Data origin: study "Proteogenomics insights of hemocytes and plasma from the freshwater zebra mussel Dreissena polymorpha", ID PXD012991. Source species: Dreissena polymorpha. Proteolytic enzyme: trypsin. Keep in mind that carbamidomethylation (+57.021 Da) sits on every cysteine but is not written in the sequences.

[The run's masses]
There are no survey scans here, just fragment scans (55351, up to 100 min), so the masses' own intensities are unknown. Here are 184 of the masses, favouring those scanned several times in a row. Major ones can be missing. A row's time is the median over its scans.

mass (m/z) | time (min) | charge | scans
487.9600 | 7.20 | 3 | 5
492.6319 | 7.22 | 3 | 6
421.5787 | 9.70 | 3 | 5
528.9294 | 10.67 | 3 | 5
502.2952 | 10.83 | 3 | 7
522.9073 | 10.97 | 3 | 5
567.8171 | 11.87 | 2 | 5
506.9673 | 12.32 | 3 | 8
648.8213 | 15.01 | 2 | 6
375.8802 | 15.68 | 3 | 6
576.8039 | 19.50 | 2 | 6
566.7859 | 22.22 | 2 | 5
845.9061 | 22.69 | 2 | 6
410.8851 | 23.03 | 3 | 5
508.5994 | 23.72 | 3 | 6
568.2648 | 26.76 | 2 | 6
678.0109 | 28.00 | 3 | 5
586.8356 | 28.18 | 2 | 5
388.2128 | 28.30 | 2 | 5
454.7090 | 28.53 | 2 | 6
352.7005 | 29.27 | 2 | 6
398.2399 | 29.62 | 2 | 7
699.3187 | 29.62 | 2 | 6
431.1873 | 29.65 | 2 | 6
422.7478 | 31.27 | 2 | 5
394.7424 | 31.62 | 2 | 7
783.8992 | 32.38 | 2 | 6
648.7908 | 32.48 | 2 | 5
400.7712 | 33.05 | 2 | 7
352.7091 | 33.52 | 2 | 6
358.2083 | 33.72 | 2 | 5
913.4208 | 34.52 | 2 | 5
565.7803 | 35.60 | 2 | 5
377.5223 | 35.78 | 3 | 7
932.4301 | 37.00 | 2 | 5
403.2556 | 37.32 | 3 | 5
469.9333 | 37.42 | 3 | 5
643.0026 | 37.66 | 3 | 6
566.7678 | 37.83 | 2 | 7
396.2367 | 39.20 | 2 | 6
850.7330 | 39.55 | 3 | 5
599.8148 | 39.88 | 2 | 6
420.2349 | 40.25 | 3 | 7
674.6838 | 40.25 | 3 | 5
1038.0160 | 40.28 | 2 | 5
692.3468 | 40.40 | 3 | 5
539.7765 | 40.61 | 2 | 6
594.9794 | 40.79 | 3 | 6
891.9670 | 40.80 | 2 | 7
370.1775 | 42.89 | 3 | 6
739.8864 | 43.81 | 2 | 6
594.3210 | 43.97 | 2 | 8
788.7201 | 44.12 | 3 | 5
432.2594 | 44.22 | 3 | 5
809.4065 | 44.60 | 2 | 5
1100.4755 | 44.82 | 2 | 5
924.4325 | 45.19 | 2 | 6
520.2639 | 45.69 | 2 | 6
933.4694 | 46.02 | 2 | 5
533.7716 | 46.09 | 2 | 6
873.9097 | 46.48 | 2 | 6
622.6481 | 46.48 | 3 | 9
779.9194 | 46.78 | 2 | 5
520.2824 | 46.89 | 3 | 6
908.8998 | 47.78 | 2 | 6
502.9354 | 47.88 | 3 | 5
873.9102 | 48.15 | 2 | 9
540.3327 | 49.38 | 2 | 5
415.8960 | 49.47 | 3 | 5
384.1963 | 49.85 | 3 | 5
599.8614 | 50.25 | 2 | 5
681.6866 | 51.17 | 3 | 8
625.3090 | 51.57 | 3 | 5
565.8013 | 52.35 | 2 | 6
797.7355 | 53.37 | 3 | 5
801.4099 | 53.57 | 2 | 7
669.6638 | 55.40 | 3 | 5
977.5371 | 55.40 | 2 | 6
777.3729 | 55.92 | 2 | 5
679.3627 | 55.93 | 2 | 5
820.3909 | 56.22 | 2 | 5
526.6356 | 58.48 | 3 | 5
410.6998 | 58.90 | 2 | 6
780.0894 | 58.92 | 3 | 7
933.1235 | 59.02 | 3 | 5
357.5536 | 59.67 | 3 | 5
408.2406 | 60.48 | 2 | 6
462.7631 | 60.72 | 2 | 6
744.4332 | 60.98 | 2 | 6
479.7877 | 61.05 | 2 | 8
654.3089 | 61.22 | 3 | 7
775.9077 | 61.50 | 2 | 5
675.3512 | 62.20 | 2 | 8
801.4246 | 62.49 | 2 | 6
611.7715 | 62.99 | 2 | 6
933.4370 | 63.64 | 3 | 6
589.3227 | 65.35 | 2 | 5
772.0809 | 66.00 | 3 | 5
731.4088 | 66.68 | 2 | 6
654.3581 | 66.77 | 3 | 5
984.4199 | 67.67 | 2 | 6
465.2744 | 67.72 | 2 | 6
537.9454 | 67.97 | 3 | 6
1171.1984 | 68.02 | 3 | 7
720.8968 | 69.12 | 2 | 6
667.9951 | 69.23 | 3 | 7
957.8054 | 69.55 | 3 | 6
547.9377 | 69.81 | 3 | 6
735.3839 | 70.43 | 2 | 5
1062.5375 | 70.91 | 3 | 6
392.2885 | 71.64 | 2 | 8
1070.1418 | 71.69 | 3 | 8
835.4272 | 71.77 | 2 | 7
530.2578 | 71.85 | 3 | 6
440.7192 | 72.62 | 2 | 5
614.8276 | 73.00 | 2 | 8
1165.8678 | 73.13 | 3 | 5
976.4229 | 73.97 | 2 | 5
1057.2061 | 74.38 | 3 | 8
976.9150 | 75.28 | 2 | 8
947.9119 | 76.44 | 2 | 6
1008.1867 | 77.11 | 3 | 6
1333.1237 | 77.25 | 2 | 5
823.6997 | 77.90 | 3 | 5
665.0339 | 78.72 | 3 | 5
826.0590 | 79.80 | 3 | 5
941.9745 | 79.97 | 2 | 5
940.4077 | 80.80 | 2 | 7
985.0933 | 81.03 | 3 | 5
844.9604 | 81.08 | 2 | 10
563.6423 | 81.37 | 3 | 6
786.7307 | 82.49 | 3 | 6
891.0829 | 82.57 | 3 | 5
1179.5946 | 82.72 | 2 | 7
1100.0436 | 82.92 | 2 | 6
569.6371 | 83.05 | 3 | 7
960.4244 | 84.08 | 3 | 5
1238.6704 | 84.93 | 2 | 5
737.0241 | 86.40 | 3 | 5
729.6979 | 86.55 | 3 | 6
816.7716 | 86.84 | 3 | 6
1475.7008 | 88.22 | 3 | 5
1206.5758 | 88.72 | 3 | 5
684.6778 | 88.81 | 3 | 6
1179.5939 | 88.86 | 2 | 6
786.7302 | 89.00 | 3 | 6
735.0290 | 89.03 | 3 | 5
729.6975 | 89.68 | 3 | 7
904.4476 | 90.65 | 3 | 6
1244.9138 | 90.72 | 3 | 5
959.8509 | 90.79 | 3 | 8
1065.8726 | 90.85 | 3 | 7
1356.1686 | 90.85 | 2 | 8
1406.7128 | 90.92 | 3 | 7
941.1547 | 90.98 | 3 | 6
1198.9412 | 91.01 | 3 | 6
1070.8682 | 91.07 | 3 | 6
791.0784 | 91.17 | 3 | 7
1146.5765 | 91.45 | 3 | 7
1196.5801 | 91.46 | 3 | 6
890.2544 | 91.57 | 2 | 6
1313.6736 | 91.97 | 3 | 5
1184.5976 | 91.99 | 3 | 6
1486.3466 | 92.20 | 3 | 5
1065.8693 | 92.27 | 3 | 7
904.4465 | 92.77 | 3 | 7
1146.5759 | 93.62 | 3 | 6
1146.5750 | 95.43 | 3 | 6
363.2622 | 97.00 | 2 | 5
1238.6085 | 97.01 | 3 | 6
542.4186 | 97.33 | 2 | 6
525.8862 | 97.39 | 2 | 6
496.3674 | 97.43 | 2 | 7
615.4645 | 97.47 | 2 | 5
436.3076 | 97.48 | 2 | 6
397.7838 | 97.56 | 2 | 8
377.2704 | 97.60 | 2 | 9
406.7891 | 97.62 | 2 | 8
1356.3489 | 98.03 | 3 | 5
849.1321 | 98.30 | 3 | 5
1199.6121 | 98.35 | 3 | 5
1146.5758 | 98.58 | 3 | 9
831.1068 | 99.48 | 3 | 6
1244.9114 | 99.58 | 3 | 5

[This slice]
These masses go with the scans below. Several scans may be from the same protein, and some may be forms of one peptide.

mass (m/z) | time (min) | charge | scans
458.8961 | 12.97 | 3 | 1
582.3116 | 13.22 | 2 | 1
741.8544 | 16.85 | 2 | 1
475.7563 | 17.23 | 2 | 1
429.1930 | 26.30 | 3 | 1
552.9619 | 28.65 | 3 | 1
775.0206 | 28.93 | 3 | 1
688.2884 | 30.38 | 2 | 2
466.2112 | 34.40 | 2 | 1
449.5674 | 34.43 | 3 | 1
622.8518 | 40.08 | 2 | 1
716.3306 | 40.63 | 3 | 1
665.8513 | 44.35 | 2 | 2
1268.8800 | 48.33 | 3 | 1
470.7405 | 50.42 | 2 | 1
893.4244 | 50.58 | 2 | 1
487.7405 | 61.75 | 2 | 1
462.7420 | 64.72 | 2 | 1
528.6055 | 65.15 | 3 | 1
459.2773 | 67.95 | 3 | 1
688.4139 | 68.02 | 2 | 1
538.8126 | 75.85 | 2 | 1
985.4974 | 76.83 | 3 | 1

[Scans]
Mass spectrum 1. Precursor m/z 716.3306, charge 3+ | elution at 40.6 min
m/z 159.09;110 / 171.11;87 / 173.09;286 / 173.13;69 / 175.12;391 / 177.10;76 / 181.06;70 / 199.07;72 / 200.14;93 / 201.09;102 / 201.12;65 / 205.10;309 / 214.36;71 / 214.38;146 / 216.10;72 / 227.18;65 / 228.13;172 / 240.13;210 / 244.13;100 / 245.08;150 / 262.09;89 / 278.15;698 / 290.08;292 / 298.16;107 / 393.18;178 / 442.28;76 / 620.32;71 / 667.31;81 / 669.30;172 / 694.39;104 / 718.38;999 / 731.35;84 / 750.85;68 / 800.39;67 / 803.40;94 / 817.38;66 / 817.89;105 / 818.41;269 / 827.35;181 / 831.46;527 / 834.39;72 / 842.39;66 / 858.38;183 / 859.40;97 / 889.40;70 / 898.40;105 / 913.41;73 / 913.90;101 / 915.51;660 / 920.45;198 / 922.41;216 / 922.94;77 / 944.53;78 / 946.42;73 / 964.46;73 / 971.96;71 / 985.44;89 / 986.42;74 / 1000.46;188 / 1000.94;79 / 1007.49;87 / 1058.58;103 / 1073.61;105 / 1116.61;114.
Peptide call: FGVQTDRKDDSAGTFEDMK, 0.99
From: SH3 domain-containing protein (DPMN_053026, A0A9D4CMY5)
Annotation:
177.10 → a2
205.10 → b2
216.10 → int SAG
278.15 → y2
393.18 → y3
667.31 → y18³⁺
669.30 → y5
731.35 → b14-NH3²⁺
827.35 → y7
858.38 → y15²⁺
898.40 → y8
913.41 → y16-H2O²⁺
913.90 → y16-NH3²⁺
922.41 → y16²⁺
971.96 → y17²⁺
985.44 → y9
1000.46 → y18²⁺
1000.94 → b18²⁺

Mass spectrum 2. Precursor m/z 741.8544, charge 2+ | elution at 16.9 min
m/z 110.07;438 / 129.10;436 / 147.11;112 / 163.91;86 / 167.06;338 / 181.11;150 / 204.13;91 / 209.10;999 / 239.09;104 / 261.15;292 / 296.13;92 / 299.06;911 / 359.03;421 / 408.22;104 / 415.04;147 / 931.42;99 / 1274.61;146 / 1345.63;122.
Peptide call: HASQKDYSTGFGGK, 0.99
From: SH3 domain-containing protein (DPMN_053026, A0A9D4CMY5)
Annotation:
110.07 → Imm-H
129.10 → y1-H2O
147.11 → y1
181.11 → a2
204.13 → y2
209.10 → b2
261.15 → y3
296.13 → b3
408.22 → y4
931.42 → y9
1274.61 → y12
1345.63 → y13

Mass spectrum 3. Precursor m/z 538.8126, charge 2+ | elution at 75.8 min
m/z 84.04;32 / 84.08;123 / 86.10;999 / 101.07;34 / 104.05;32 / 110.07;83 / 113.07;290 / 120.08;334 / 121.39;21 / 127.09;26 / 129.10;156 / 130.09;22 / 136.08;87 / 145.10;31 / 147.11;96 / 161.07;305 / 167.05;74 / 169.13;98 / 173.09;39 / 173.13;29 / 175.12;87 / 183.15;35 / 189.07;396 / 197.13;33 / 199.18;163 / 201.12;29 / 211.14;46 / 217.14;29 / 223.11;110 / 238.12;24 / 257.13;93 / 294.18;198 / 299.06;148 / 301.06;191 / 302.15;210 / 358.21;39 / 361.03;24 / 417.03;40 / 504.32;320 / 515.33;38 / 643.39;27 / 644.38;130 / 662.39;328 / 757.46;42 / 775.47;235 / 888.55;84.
Peptide call: GMLLGTPLFK, 0.99
From: Mitochondrial dicarboxylate carrier (DPMN_027166, A0A9D4RD79)
Annotation:
84.08 → Imm-K-NH3
86.10 → Imm-L/I
104.05 → Imm-M
120.08 → Imm-F
129.10 → y1-H2O
130.09 → y1-NH3
147.11 → y1
161.07 → a2
183.15 → int PL-CO
189.07 → b2
211.14 → int PL
294.18 → y2
302.15 → b3
358.21 → int MLL
504.32 → y4
644.38 → y6-H2O
662.39 → y6
757.46 → y7-H2O
775.47 → y7
888.55 → y8

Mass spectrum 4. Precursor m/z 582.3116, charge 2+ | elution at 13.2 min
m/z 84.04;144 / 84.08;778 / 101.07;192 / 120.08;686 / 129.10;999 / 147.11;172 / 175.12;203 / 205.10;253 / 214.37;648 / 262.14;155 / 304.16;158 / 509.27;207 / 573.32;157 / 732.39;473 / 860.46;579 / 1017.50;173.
Peptide call: FGVQADRKDK, 0.99
From: SH3 domain-containing protein (DPMN_053026, A0A9D4CMY5)
Annotation:
84.04 → Imm-Q-NH3
84.08 → Imm-K-NH3
101.07 → Imm-Q
120.08 → Imm-F
129.10 → y1-H2O
147.11 → y1
205.10 → b2
262.14 → y2
304.16 → b3
509.27 → b9²⁺
573.32 → precursor-H2O²⁺
732.39 → y6
860.46 → y7
1017.50 → b9

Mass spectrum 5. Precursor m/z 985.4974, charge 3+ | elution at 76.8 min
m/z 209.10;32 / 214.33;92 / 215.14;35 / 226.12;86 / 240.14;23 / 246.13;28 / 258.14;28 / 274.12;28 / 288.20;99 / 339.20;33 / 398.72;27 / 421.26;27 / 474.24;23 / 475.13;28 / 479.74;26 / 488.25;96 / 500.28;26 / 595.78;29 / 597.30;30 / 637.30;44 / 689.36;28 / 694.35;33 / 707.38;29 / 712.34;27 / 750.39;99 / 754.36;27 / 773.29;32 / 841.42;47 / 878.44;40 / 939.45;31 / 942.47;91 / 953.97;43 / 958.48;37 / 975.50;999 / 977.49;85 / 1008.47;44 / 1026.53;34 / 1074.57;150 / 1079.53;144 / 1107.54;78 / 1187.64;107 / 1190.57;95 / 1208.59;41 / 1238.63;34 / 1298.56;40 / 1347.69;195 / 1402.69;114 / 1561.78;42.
Peptide call: TAGKYSVGDEVTIADVCLVPQLYNANR isolated at M+1, 0.99
From: maleylacetoacetate isomerase (DPMN_095973, A0A9D4L8X0)
Annotation:
215.14 → int TI
226.12 → int PQ
246.13 → int CL-CO
274.12 → int CL
339.20 → int PQL
474.24 → y4
479.74 → y8-NH3²⁺
488.25 → y8²⁺
595.78 → b12-H2O²⁺
637.30 → y5
689.36 → b7-H2O
707.38 → b7
750.39 → y6
754.36 → b15²⁺
878.44 → y7
958.48 → y8-NH3
975.50 → y8
1008.47 → b10
1074.57 → y9
1079.53 → a11
1107.54 → b11
1187.64 → y10
1190.57 → b12-H2O
1208.59 → b12
1347.69 → y11
1561.78 → y13

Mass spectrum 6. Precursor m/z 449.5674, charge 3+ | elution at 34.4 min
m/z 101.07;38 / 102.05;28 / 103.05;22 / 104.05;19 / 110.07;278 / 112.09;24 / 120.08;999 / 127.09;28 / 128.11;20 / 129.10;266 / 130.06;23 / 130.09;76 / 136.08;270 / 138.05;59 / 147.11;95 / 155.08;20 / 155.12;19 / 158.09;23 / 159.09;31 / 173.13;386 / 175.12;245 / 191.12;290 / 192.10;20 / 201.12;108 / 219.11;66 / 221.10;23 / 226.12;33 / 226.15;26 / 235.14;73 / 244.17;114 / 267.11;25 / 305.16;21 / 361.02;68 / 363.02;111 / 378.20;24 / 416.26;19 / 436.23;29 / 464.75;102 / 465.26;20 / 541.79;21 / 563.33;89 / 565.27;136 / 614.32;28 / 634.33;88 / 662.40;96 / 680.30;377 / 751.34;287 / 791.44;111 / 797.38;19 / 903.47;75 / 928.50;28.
Peptide call: TVAM[Oxidation]HEVFLQR, 0.99
From: PX domain-containing protein (DPMN_098890, A0A9D4R636)
Annotation:
101.07 → Imm-Q
102.05 → Imm-E
104.05 → Imm-M
110.07 → Imm-H
112.09 → Imm-R-NH3
120.08 → Imm-F
158.09 → y1-NH3
173.13 → a2
175.12 → y1
201.12 → b2
244.17 → a3
267.11 → int HE
416.26 → y3
464.75 → y7²⁺
563.33 → y4
565.27 → y9-NH3²⁺
614.32 → y10-H2O²⁺
662.40 → y5
791.44 → y6
928.50 → y7

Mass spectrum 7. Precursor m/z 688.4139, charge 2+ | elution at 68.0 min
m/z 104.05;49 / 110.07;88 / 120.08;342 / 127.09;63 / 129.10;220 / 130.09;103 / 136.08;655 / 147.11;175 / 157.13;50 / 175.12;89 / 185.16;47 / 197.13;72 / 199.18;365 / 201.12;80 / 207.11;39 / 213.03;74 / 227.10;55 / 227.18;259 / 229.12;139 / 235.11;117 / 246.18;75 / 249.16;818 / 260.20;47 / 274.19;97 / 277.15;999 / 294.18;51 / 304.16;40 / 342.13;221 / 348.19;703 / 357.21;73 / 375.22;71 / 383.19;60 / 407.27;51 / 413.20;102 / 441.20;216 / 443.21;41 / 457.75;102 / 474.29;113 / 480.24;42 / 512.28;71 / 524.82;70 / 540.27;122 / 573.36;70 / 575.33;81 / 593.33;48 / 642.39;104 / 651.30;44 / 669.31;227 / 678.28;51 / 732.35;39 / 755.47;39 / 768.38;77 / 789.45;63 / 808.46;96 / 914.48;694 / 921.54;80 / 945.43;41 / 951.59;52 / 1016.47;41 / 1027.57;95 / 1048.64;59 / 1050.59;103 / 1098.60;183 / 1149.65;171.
Peptide call: IIVELSKLDAFK, 0.99
From: maleylacetoacetate isomerase (DPMN_095973, A0A9D4L8X0)
Annotation:
120.08 → Imm-F
129.10 → y1-H2O
130.09 → y1-NH3
147.11 → y1
199.18 → a2
227.18 → b2
277.15 → y2-NH3
294.18 → y2
348.19 → y3-NH3
357.21 → int KLD
480.24 → y4
575.33 → y10²⁺
593.33 → y5
808.46 → y7
921.54 → y8
1050.59 → y9
1149.65 → y10
Probable co-eluting peptide: IYALPEDVVEVK, charge 2, m/z 687.88; its peaks: y2 246.18, y3 375.22, y4 474.29, y5 573.36, y8 914.48, y9 1027.57, y10 1098.60

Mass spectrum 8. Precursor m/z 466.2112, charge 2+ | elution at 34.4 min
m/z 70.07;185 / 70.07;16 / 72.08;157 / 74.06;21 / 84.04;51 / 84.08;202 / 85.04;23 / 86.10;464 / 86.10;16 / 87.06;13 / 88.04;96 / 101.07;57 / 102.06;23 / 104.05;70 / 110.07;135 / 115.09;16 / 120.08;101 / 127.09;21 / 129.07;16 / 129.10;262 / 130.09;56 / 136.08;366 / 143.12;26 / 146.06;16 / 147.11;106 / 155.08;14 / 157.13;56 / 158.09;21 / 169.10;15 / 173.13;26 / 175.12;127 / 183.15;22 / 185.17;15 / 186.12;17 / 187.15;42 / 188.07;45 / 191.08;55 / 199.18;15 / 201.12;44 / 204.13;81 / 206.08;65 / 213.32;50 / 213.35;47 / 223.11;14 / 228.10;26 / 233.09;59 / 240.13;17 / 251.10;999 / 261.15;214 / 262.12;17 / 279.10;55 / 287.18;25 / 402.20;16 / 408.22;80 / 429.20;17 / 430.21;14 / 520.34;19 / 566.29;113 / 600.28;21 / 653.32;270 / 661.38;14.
Against scan 2, the neutral mass is about 551.29 Da lighter. The peaks in common include scan 2's y1, y2, y3 and y4.
Peptide call: DYSTGFGGK, 0.99
From: SH3 domain-containing protein (DPMN_053026, A0A9D4CMY5)
Annotation:
74.06 → Imm-T
84.08 → Imm-K-NH3
88.04 → a1
120.08 → Imm-F
129.10 → y1-H2O
130.09 → y1-NH3
136.08 → Imm-Y
147.11 → y1
186.12 → y2-H2O
204.13 → y2
251.10 → a2
261.15 → y3
262.12 → int GFG
279.10 → b2
408.22 → y4
566.29 → y6
653.32 → y7

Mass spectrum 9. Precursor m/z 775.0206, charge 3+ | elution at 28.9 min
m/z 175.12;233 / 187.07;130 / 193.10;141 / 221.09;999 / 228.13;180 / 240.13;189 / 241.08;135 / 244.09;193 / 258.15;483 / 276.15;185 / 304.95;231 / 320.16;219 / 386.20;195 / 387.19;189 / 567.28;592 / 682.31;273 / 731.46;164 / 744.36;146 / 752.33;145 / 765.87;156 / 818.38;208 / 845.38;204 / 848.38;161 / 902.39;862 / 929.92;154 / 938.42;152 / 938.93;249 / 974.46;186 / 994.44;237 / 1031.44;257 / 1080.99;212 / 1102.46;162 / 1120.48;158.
Peptide call: YGVQTDRKDASAEGYDYQEK, 0.99
From: SH3 domain-containing protein (DPMN_053026, A0A9D4CMY5)
Annotation:
187.07 → int DA
193.10 → a2
221.09 → b2
228.13 → int VQ
258.15 → y2-H2O
276.15 → y2
320.16 → b3
386.20 → y3-H2O
387.19 → y3-NH3
567.28 → y4
682.31 → y5
752.33 → y13²⁺
845.38 → y6
902.39 → y7
929.92 → y16-NH3²⁺
938.42 → y16²⁺
938.93 → y16²⁺ 13C
1031.44 → y8
1102.46 → y9

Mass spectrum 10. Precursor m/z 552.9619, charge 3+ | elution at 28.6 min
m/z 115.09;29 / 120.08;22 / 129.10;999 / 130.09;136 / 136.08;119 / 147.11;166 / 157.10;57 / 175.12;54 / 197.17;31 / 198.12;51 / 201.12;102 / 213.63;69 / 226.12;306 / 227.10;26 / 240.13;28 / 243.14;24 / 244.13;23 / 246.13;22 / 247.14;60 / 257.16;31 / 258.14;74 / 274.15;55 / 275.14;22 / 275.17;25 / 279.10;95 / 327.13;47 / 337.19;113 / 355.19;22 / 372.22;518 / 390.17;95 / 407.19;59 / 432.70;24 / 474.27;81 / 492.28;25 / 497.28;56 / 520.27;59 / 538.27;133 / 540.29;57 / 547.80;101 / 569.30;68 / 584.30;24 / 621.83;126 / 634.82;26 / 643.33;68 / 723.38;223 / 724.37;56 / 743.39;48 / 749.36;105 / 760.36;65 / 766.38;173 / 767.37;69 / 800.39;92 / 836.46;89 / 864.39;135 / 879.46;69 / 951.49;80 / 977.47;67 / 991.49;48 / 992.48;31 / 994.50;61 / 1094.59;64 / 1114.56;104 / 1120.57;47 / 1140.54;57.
Peptide call: no peptide assigned

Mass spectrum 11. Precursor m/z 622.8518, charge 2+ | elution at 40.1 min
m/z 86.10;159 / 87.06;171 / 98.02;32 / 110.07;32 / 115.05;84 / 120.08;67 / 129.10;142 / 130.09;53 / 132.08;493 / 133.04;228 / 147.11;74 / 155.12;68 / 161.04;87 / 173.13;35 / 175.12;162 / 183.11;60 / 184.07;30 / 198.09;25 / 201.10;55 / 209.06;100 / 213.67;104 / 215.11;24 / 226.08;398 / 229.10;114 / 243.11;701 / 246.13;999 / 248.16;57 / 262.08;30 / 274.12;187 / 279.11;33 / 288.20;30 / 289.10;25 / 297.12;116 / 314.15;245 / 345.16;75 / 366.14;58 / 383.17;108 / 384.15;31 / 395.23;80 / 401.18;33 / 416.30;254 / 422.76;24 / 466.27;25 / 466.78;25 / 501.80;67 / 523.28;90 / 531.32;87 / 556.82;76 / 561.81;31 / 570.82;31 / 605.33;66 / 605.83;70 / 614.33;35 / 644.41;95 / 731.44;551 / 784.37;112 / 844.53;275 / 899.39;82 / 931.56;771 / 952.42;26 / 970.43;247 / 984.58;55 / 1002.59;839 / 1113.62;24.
Peptide call: NQASISLDKLR, 0.99
From: SH3 domain-containing protein (DPMN_053026, A0A9D4CMY5)
Annotation:
86.10 → Imm-L/I
87.06 → a1
175.12 → y1
215.11 → a2
226.08 → b2-NH3
243.11 → b2
288.20 → y2
297.12 → b3-NH3
314.15 → b3
383.17 → b4-H2O
384.15 → b4-NH3
401.18 → b4
416.30 → y3
422.76 → y7²⁺
501.80 → y9²⁺
531.32 → y4
556.82 → y10-H2O²⁺
614.33 → precursor-NH3²⁺
644.41 → y5
731.44 → y6
844.53 → y7
931.56 → y8
984.58 → y9-H2O
1002.59 → y9
1113.62 → y10-NH3
Probable co-eluting peptide: CLADTCGAFTK, charge 2, m/z 622.28; its peaks: y1 147.11, y2 248.16, b2 274.12, b3 345.16, y3 395.23, y5 523.28, y8 899.39, y9 970.43

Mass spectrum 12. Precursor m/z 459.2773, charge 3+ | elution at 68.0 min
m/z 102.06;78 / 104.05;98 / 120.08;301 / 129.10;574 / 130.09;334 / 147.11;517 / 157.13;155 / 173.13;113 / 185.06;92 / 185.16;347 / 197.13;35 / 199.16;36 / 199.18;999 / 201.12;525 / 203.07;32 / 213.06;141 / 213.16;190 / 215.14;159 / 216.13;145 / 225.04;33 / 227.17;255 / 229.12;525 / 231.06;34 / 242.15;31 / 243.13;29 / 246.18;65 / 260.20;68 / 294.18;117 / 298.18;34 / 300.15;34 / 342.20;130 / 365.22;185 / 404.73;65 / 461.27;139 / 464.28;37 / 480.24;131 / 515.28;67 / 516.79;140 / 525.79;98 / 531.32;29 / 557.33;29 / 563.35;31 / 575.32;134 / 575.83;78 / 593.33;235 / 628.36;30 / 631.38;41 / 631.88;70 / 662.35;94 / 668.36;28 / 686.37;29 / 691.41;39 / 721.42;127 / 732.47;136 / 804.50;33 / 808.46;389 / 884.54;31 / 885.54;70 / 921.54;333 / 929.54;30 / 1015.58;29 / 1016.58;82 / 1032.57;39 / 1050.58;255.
The same neutral mass as scan 7, in a different charge state and at about the same time. Shared peaks include that scan's b2, y1, y2, y4, y5, y7, y8 and y9.
Peptide call: IIVELSKLDAFK, 0.99
From: maleylacetoacetate isomerase (DPMN_095973, A0A9D4L8X0)
Annotation:
102.06 → Imm-E
120.08 → Imm-F
129.10 → y1-H2O
130.09 → y1-NH3
147.11 → y1
173.13 → int LS-CO
185.16 → int IV-CO
199.18 → a2
201.12 → int LS
213.16 → int IV
215.14 → int EL-CO
216.13 → int SK
227.17 → b2
229.12 → int VE
243.13 → int EL
294.18 → y2
300.15 → int LDA
342.20 → int IVE
365.22 → y3
404.73 → y7²⁺
461.27 → y8²⁺
480.24 → y4
516.79 → y9-H2O²⁺
525.79 → y9²⁺
575.32 → y5-H2O
593.33 → y5
631.88 → y11²⁺
721.42 → y6
808.46 → y7
921.54 → y8
1032.57 → y9-H2O
1050.58 → y9

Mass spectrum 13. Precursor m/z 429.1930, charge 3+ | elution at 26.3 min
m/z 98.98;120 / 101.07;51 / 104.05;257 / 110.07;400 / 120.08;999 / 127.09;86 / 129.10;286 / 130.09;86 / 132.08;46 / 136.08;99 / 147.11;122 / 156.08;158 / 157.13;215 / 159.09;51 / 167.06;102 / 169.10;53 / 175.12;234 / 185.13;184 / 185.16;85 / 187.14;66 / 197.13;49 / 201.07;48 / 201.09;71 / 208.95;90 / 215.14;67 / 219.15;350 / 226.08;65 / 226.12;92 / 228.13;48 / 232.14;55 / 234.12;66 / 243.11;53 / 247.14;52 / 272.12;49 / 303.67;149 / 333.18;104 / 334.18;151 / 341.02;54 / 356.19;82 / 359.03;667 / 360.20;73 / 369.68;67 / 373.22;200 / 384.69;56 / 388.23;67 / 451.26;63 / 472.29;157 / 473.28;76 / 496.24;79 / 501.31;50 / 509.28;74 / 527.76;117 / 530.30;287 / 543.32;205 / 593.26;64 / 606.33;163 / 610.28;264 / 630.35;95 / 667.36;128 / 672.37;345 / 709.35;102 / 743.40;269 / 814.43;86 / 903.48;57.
Peptide call: MNFGDDPPQKH, 0.40; or anything else, 0.60
From: Mitochondrial dicarboxylate carrier (DPMN_027166, A0A9D4RD79), if the peptide is right
Annotation:
101.07 → Imm-Q
104.05 → Imm-M
110.07 → Imm-H
120.08 → Imm-F
156.08 → y1
303.67 → y5²⁺
451.26 → int PPQK
509.28 → y4
606.33 → y5

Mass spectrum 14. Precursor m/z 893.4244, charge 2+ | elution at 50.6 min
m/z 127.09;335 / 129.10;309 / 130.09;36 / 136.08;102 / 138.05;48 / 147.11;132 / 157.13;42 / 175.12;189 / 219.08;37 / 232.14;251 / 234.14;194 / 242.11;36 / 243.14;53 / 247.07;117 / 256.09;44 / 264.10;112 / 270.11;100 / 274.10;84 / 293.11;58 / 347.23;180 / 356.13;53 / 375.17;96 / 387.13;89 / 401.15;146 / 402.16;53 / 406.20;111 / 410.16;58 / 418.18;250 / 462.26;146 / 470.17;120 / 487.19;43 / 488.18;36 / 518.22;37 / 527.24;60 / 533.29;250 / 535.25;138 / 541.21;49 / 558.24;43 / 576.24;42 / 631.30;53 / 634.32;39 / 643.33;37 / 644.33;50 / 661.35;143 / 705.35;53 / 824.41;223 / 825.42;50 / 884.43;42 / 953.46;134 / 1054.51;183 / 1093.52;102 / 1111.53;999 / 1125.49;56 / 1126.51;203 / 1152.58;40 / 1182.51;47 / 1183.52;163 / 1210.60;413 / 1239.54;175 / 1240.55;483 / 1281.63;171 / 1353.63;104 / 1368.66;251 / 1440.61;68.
Peptide call: MDK[Carbamyl]SAVGTEYQADLSK, 0.90
From: SH3 domain-containing protein (DPMN_053026, A0A9D4CMY5)
Annotation:
129.10 → y1-H2O
130.09 → y1-NH3
136.08 → Imm-Y
147.11 → y1
219.08 → a2
234.14 → y2
247.07 → b2
293.11 → int EY
347.23 → y3
401.15 → b3-NH3
418.18 → b3
462.26 → y4
487.19 → b4-H2O
488.18 → b4-NH3
533.29 → y5
558.24 → b5-H2O
576.24 → b5
644.33 → y6-NH3
661.35 → y6
824.41 → y7
953.46 → y8
1054.51 → y9
1093.52 → y10-H2O
1111.53 → y10
1125.49 → b10
1210.60 → y11
1281.63 → y12
1368.66 → y13

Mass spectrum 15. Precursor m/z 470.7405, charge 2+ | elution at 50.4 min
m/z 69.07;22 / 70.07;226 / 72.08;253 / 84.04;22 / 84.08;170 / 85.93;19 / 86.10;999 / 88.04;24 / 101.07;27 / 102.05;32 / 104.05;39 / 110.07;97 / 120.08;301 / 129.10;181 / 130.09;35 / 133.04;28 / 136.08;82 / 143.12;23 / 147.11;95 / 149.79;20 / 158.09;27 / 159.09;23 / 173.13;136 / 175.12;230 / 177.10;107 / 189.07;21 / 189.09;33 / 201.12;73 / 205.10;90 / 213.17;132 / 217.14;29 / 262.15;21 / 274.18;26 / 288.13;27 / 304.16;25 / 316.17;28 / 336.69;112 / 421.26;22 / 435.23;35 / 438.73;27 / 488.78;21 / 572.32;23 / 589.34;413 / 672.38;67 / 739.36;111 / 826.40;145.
Peptide call: GFM[Oxidation]PAFVR, 0.98
From: Mitochondrial dicarboxylate carrier (DPMN_027166, A0A9D4RD79)
Annotation:
70.07 → Imm-P
72.08 → Imm-V
104.05 → Imm-M
120.08 → Imm-F
158.09 → y1-NH3
175.12 → y1
177.10 → a2
205.10 → b2
274.18 → y2
288.13 → b3-CH4SO
316.17 → int PAF
421.26 → y3
438.73 → precursor-CH4SO²⁺
572.32 → y5-NH3
589.34 → y5
672.38 → y6-CH4SO

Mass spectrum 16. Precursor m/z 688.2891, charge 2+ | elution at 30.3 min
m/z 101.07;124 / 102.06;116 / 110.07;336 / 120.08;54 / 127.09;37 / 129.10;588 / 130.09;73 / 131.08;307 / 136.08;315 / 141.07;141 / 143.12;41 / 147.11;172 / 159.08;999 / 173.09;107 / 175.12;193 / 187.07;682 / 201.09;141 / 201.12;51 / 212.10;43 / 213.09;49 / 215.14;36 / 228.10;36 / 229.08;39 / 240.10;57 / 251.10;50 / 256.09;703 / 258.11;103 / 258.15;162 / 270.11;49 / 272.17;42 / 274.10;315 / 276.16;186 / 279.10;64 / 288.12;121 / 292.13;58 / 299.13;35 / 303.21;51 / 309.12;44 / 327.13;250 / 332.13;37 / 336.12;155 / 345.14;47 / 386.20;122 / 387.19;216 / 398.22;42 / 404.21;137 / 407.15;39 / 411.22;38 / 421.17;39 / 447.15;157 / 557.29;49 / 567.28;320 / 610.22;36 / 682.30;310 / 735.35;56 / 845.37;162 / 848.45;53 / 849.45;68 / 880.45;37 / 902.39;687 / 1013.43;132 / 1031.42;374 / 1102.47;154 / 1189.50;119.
Relative to scan 9, this peptide measures about 947.48 Da lighter. Shared peaks include scan 9's y2, y4, y5, y6, y7, y8 and y9.
Peptide call: DASAEGYDYQEK, 0.99
From: SH3 domain-containing protein (DPMN_053026, A0A9D4CMY5)
Annotation:
101.07 → Imm-Q
102.06 → Imm-E
129.10 → y1-H2O
130.09 → y1-NH3
136.08 → Imm-Y
147.11 → y1
159.08 → a2
173.09 → int AE-CO
187.07 → b2
201.09 → int AE
240.10 → int QE-H2O
256.09 → b3-H2O
258.11 → int QE
258.15 → y2-H2O
270.11 → int SAE-H2O
274.10 → b3
276.16 → y2
288.12 → int SAE
292.13 → int YQ
327.13 → b4-H2O
336.12 → int GYD
345.14 → b4
386.20 → y3-H2O
387.19 → y3-NH3
404.21 → y3
421.17 → int YQE
567.28 → y4
682.30 → y5
845.37 → y6
902.39 → y7
1013.43 → y8-H2O
1031.42 → y8
1102.47 → y9
1189.50 → y10

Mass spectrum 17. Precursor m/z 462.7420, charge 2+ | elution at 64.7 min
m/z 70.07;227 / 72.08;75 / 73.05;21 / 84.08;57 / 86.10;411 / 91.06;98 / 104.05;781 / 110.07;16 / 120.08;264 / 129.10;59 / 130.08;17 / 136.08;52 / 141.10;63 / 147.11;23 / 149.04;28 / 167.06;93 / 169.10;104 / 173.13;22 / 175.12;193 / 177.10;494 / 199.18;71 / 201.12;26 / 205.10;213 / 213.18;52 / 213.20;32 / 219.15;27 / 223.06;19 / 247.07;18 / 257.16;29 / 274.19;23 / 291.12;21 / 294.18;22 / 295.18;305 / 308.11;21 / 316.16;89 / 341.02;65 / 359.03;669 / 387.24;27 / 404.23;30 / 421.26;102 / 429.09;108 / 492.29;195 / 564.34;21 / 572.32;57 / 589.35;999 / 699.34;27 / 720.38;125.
Against scan 15, the neutral mass is about 16.00 Da lighter. Recurring here: that scan's b2, y1, y2, y3 and y5.
Peptide call: GFMPAFVR, 0.99
From: Mitochondrial dicarboxylate carrier (DPMN_027166, A0A9D4RD79)
Annotation:
70.07 → Imm-P
72.08 → Imm-V
104.05 → Imm-M
120.08 → Imm-F
141.10 → int PA-CO
169.10 → int PA
175.12 → y1
177.10 → a2
205.10 → b2
257.16 → y2-NH3
274.19 → y2
295.18 → y5²⁺
316.16 → int PAF
404.23 → y3-NH3
421.26 → y3
492.29 → y4
572.32 → y5-NH3
589.35 → y5
720.38 → y6

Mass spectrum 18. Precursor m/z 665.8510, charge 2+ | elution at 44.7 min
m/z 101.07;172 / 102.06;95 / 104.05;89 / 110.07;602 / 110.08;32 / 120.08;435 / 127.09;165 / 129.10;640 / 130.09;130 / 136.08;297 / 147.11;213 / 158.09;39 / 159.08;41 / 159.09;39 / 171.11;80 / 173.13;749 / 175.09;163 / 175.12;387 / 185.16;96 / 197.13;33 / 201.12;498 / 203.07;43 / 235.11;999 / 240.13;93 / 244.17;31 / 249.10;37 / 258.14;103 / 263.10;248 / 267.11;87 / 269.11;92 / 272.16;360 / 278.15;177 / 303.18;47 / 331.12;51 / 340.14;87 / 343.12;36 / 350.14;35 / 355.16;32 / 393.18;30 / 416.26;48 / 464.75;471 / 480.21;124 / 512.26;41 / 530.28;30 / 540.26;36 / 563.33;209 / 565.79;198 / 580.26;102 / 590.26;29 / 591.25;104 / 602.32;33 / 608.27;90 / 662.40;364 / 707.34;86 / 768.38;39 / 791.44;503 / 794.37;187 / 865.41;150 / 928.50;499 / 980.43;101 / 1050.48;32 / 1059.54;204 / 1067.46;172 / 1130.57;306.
Compared with scan 6, this peptide measures about 15.99 Da lighter. Shared peaks include scan 6's b2, y1, y3, y4, y5, y6, y7 and y7²⁺.
Peptide call: TVAMHEVFLQR, 0.99
From: PX domain-containing protein (DPMN_098890, A0A9D4R636)
Annotation:
101.07 → Imm-Q
102.06 → Imm-E
104.05 → Imm-M
110.07 → Imm-H
120.08 → Imm-F
158.09 → y1-NH3
171.11 → int VA
173.13 → a2
175.12 → y1
201.12 → b2
244.17 → a3
249.10 → int HE-H2O
267.11 → int HE
269.11 → int MH
272.16 → b3
303.18 → y2
340.14 → int AMH
416.26 → y3
464.75 → y7²⁺
512.26 → a5
530.28 → y8²⁺
540.26 → b5
563.33 → y4
565.79 → y9²⁺
662.40 → y5
768.38 → b7
791.44 → y6
928.50 → y7
1059.54 → y8
1130.57 → y9

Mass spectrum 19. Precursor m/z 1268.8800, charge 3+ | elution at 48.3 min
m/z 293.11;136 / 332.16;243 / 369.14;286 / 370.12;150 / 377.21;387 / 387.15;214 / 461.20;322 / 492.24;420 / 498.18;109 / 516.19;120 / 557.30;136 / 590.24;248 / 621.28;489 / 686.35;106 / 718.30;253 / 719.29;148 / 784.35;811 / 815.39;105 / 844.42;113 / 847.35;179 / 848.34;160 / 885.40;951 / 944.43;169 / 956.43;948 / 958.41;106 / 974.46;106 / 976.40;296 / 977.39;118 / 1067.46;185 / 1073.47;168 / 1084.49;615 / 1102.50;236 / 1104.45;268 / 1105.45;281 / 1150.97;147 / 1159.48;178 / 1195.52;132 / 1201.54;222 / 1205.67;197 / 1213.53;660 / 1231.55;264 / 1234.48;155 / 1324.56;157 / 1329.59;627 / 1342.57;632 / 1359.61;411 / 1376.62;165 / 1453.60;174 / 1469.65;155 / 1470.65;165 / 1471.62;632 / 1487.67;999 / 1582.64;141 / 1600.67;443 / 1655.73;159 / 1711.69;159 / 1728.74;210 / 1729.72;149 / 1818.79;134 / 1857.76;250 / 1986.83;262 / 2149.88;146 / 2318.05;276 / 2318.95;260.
Peptide call: SAPKPAYEEEEQQPAYEEQEEEEQATYEDTTR, 0.99
From: SH3 domain-containing protein (DPMN_053026, A0A9D4CMY5)
Annotation:
293.11 → int YE
332.16 → int PAY
369.14 → int EEQ-H2O
377.21 → y3
387.15 → int EEQ
461.20 → int PAYE
492.24 → y4
516.19 → int EEEQ
590.24 → int PAYEE
621.28 → y5
686.35 → int PKPAYE
718.30 → int PAYEEQ
719.29 → int PAYEEE
784.35 → y6
844.42 → b8
885.40 → y7
956.43 → y8
1067.46 → y9-NH3
1084.49 → y9
1102.50 → b10
1150.97 → y19-NH3²⁺
1159.48 → y19²⁺
1195.52 → y10-H2O
1213.53 → y10
1231.55 → b11
1324.56 → y11-H2O
1342.57 → y11
1359.61 → b12
1453.60 → y12-H2O
1469.65 → b13-H2O
1470.65 → b13-NH3
1471.62 → y12
1487.67 → b13
1582.64 → y13-H2O
1600.67 → y13
1711.69 → y14-NH3
1857.76 → y15
2149.88 → y17

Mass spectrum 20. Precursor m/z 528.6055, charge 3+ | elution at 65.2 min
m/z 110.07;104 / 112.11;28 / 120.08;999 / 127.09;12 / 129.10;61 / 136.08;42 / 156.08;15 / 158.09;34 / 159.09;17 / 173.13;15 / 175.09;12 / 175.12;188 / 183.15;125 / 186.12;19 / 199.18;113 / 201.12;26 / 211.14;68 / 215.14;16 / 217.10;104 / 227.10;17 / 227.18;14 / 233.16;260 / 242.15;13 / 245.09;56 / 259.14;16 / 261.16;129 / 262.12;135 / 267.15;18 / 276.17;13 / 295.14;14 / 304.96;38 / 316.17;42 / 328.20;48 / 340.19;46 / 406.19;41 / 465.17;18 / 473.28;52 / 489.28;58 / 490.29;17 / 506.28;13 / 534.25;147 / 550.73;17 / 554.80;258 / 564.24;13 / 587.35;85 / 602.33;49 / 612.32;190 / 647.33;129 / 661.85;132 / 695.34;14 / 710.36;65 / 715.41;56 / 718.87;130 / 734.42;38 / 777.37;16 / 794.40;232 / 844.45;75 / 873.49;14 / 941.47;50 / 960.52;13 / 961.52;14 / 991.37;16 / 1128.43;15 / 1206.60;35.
Peptide call: FNVDMSRFPTITR, 0.99
From: maleylacetoacetate isomerase (DPMN_095973, A0A9D4L8X0)
Annotation:
120.08 → Imm-F
158.09 → y1-NH3
175.12 → y1
186.12 → y3-H2O²⁺
215.14 → int TI
245.09 → b2-NH3
259.14 → y2-NH3
262.12 → b2
276.17 → y2
489.28 → y8²⁺
490.29 → y4
554.80 → y9²⁺
587.35 → y5
612.32 → y10²⁺
661.85 → y11²⁺
710.36 → y12-NH3²⁺
718.87 → y12²⁺
734.42 → y6
873.49 → y7-NH3
960.52 → y8-NH3
961.52 → y8-NH3 13C
1206.60 → y10-NH3

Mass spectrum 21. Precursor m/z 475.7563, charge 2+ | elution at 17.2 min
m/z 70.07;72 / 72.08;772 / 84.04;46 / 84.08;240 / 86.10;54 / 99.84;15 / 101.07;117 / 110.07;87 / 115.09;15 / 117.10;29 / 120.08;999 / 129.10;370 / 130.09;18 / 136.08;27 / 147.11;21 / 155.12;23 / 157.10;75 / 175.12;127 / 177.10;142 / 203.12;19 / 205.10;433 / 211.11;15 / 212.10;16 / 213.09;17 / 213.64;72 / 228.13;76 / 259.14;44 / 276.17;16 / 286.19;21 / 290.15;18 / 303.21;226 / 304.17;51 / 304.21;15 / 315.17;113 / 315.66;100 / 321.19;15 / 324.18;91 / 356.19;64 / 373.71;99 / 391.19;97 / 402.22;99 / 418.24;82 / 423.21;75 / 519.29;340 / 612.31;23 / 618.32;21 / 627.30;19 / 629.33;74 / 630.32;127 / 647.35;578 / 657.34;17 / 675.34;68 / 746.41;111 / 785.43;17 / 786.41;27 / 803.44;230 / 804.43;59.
Compared with scan 1, this peptide measures about 1196.47 Da lighter. Shared peaks include that scan's b2. Moved by the same mass, divided by the ion's charge: scan 1's y16²⁺ to 324.18 (y5²⁺ here), y17²⁺ to 373.71 (y6²⁺ here), y18²⁺ to 402.22 (y7²⁺ here).
Peptide call: FGVQTDRK, 0.99
From: SH3 domain-containing protein (DPMN_053026, A0A9D4CMY5)
Annotation:
72.08 → Imm-V
84.04 → Imm-Q-NH3
84.08 → Imm-K-NH3
101.07 → Imm-Q
120.08 → Imm-F
129.10 → y1-H2O
130.09 → y1-NH3
147.11 → y1
157.10 → int GV
177.10 → a2
205.10 → b2
228.13 → int VQ
276.17 → a3
286.19 → y2-NH3
303.21 → y2
304.17 → b3
315.17 → y5-H2O²⁺
315.66 → y5-NH3²⁺
324.18 → y5²⁺
373.71 → y6²⁺
402.22 → y7²⁺
418.24 → y3
519.29 → y4
629.33 → y5-H2O
630.32 → y5-NH3
647.35 → y5
746.41 → y6
785.43 → y7-H2O
786.41 → y7-NH3
803.44 → y7

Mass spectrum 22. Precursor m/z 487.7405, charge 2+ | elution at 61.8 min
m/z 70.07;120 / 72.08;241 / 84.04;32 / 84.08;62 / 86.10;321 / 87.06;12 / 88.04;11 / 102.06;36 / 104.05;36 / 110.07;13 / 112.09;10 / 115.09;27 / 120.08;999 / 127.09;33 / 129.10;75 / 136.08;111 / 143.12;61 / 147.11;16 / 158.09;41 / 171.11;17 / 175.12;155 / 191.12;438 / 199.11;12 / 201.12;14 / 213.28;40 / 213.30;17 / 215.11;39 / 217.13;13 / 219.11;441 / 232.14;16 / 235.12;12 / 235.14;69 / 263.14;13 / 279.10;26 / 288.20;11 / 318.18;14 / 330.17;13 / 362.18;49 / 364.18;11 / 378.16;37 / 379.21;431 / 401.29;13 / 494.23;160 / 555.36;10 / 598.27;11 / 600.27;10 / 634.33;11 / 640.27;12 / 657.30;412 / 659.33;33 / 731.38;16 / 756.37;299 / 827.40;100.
Peptide call: FAVYDFGR, 0.99
From: Mitochondrial dicarboxylate carrier (DPMN_027166, A0A9D4RD79)
Annotation:
72.08 → Imm-V
88.04 → Imm-D
112.09 → Imm-R-NH3
120.08 → Imm-F
136.08 → Imm-Y
143.12 → int AV-CO
158.09 → y1-NH3
171.11 → int AV
175.12 → y1
191.12 → a2
215.11 → y2-NH3
219.11 → b2
232.14 → y2
235.14 → int VY-CO
263.14 → int VY
279.10 → int YD
318.18 → b3
362.18 → y3-NH3
378.16 → int VYD
379.21 → y3
494.23 → y4
640.27 → y5-NH3
657.30 → y5
756.37 → y6
827.40 → y7

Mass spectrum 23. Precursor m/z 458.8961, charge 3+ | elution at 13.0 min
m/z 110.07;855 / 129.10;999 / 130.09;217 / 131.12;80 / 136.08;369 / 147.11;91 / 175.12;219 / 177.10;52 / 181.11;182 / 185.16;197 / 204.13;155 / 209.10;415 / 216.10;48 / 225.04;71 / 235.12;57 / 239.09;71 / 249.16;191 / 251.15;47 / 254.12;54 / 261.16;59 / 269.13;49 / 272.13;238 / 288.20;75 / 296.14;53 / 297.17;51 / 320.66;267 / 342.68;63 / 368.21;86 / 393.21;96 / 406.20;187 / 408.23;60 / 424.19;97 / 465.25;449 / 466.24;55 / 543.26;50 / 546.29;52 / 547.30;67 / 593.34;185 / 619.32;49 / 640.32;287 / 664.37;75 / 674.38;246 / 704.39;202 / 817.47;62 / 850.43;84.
Peptide call: HASQTDAAKGFGGK, 0.99
From: SH3 domain-containing protein (DPMN_053026, A0A9D4CMY5)
Annotation:
110.07 → Imm-H
129.10 → y1-H2O
130.09 → y1-NH3
147.11 → y1
181.11 → a2
204.13 → y2
209.10 → b2
216.10 → int SQ
254.12 → b5-H2O²⁺
261.16 → y3
296.14 → b3
297.17 → y6²⁺
368.21 → y8²⁺
408.23 → y4
424.19 → b4
465.25 → y5
593.34 → y6
664.37 → y7
850.43 → y9

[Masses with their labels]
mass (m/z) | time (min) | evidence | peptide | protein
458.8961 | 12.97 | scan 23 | HASQTDAAKGFGGK | SH3 domain-containing protein (A0A9D4CMY5)
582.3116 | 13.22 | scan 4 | FGVQADRKDK | SH3 domain-containing protein (A0A9D4CMY5)
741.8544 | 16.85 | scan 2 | HASQKDYSTGFGGK | SH3 domain-containing protein (A0A9D4CMY5)
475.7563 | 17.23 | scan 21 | FGVQTDRK | SH3 domain-containing protein (A0A9D4CMY5)
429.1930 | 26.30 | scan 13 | MNFGDDPPQKH (only a guess) | Mitochondrial dicarboxylate carrier (A0A9D4RD79), if the peptide is right
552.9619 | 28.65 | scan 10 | no label | -
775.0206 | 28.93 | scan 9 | YGVQTDRKDASAEGYDYQEK | SH3 domain-containing protein (A0A9D4CMY5)
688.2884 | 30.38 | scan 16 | DASAEGYDYQEK | SH3 domain-containing protein (A0A9D4CMY5)
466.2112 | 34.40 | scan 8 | DYSTGFGGK | SH3 domain-containing protein (A0A9D4CMY5)
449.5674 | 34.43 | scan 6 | TVAM[Oxidation]HEVFLQR | PX domain-containing protein (A0A9D4R636)
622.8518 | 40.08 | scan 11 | NQASISLDKLR | SH3 domain-containing protein (A0A9D4CMY5)
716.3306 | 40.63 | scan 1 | FGVQTDRKDDSAGTFEDMK | SH3 domain-containing protein (A0A9D4CMY5)
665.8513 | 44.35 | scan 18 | TVAMHEVFLQR | PX domain-containing protein (A0A9D4R636)
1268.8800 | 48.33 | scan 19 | SAPKPAYEEEEQQPAYEEQEEEEQATYEDTTR | SH3 domain-containing protein (A0A9D4CMY5)
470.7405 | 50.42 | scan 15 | GFM[Oxidation]PAFVR | Mitochondrial dicarboxylate carrier (A0A9D4RD79)
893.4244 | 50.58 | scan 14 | MDK[Carbamyl]SAVGTEYQADLSK | SH3 domain-containing protein (A0A9D4CMY5)
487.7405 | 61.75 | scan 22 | FAVYDFGR | Mitochondrial dicarboxylate carrier (A0A9D4RD79)
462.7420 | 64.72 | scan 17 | GFMPAFVR | Mitochondrial dicarboxylate carrier (A0A9D4RD79)
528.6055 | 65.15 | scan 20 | FNVDMSRFPTITR | maleylacetoacetate isomerase (A0A9D4L8X0)
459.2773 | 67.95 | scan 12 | IIVELSKLDAFK | maleylacetoacetate isomerase (A0A9D4L8X0)
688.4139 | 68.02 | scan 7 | IIVELSKLDAFK | maleylacetoacetate isomerase (A0A9D4L8X0)
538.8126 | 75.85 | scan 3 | GMLLGTPLFK | Mitochondrial dicarboxylate carrier (A0A9D4RD79)
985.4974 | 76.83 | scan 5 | TAGKYSVGDEVTIADVCLVPQLYNANR isolated at M+1 | maleylacetoacetate isomerase (A0A9D4L8X0)

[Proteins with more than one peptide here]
- Scans 1, 2, 4, 8, 9, 11, 14, 16, 19, 21 and 23: 11 peptides of SH3 domain-containing protein (DPMN_053026, A0A9D4CMY5). These scans cover residues 50-60, 96-135, 149-162, 237-256, 274-281, 311-329 and 422-453 of its 563 residues.
- Scans 3, 15, 17 and 22: 3 peptides of Mitochondrial dicarboxylate carrier (DPMN_027166, A0A9D4RD79). These scans cover residues 82-89, 189-198 and 259-266 of its 293 residues. Scan 13 may belong here too.
- Scans 5, 7, 12 and 20: 3 peptides of maleylacetoacetate isomerase (DPMN_095973, A0A9D4L8X0). These scans cover residues 150-201 of its 218 residues.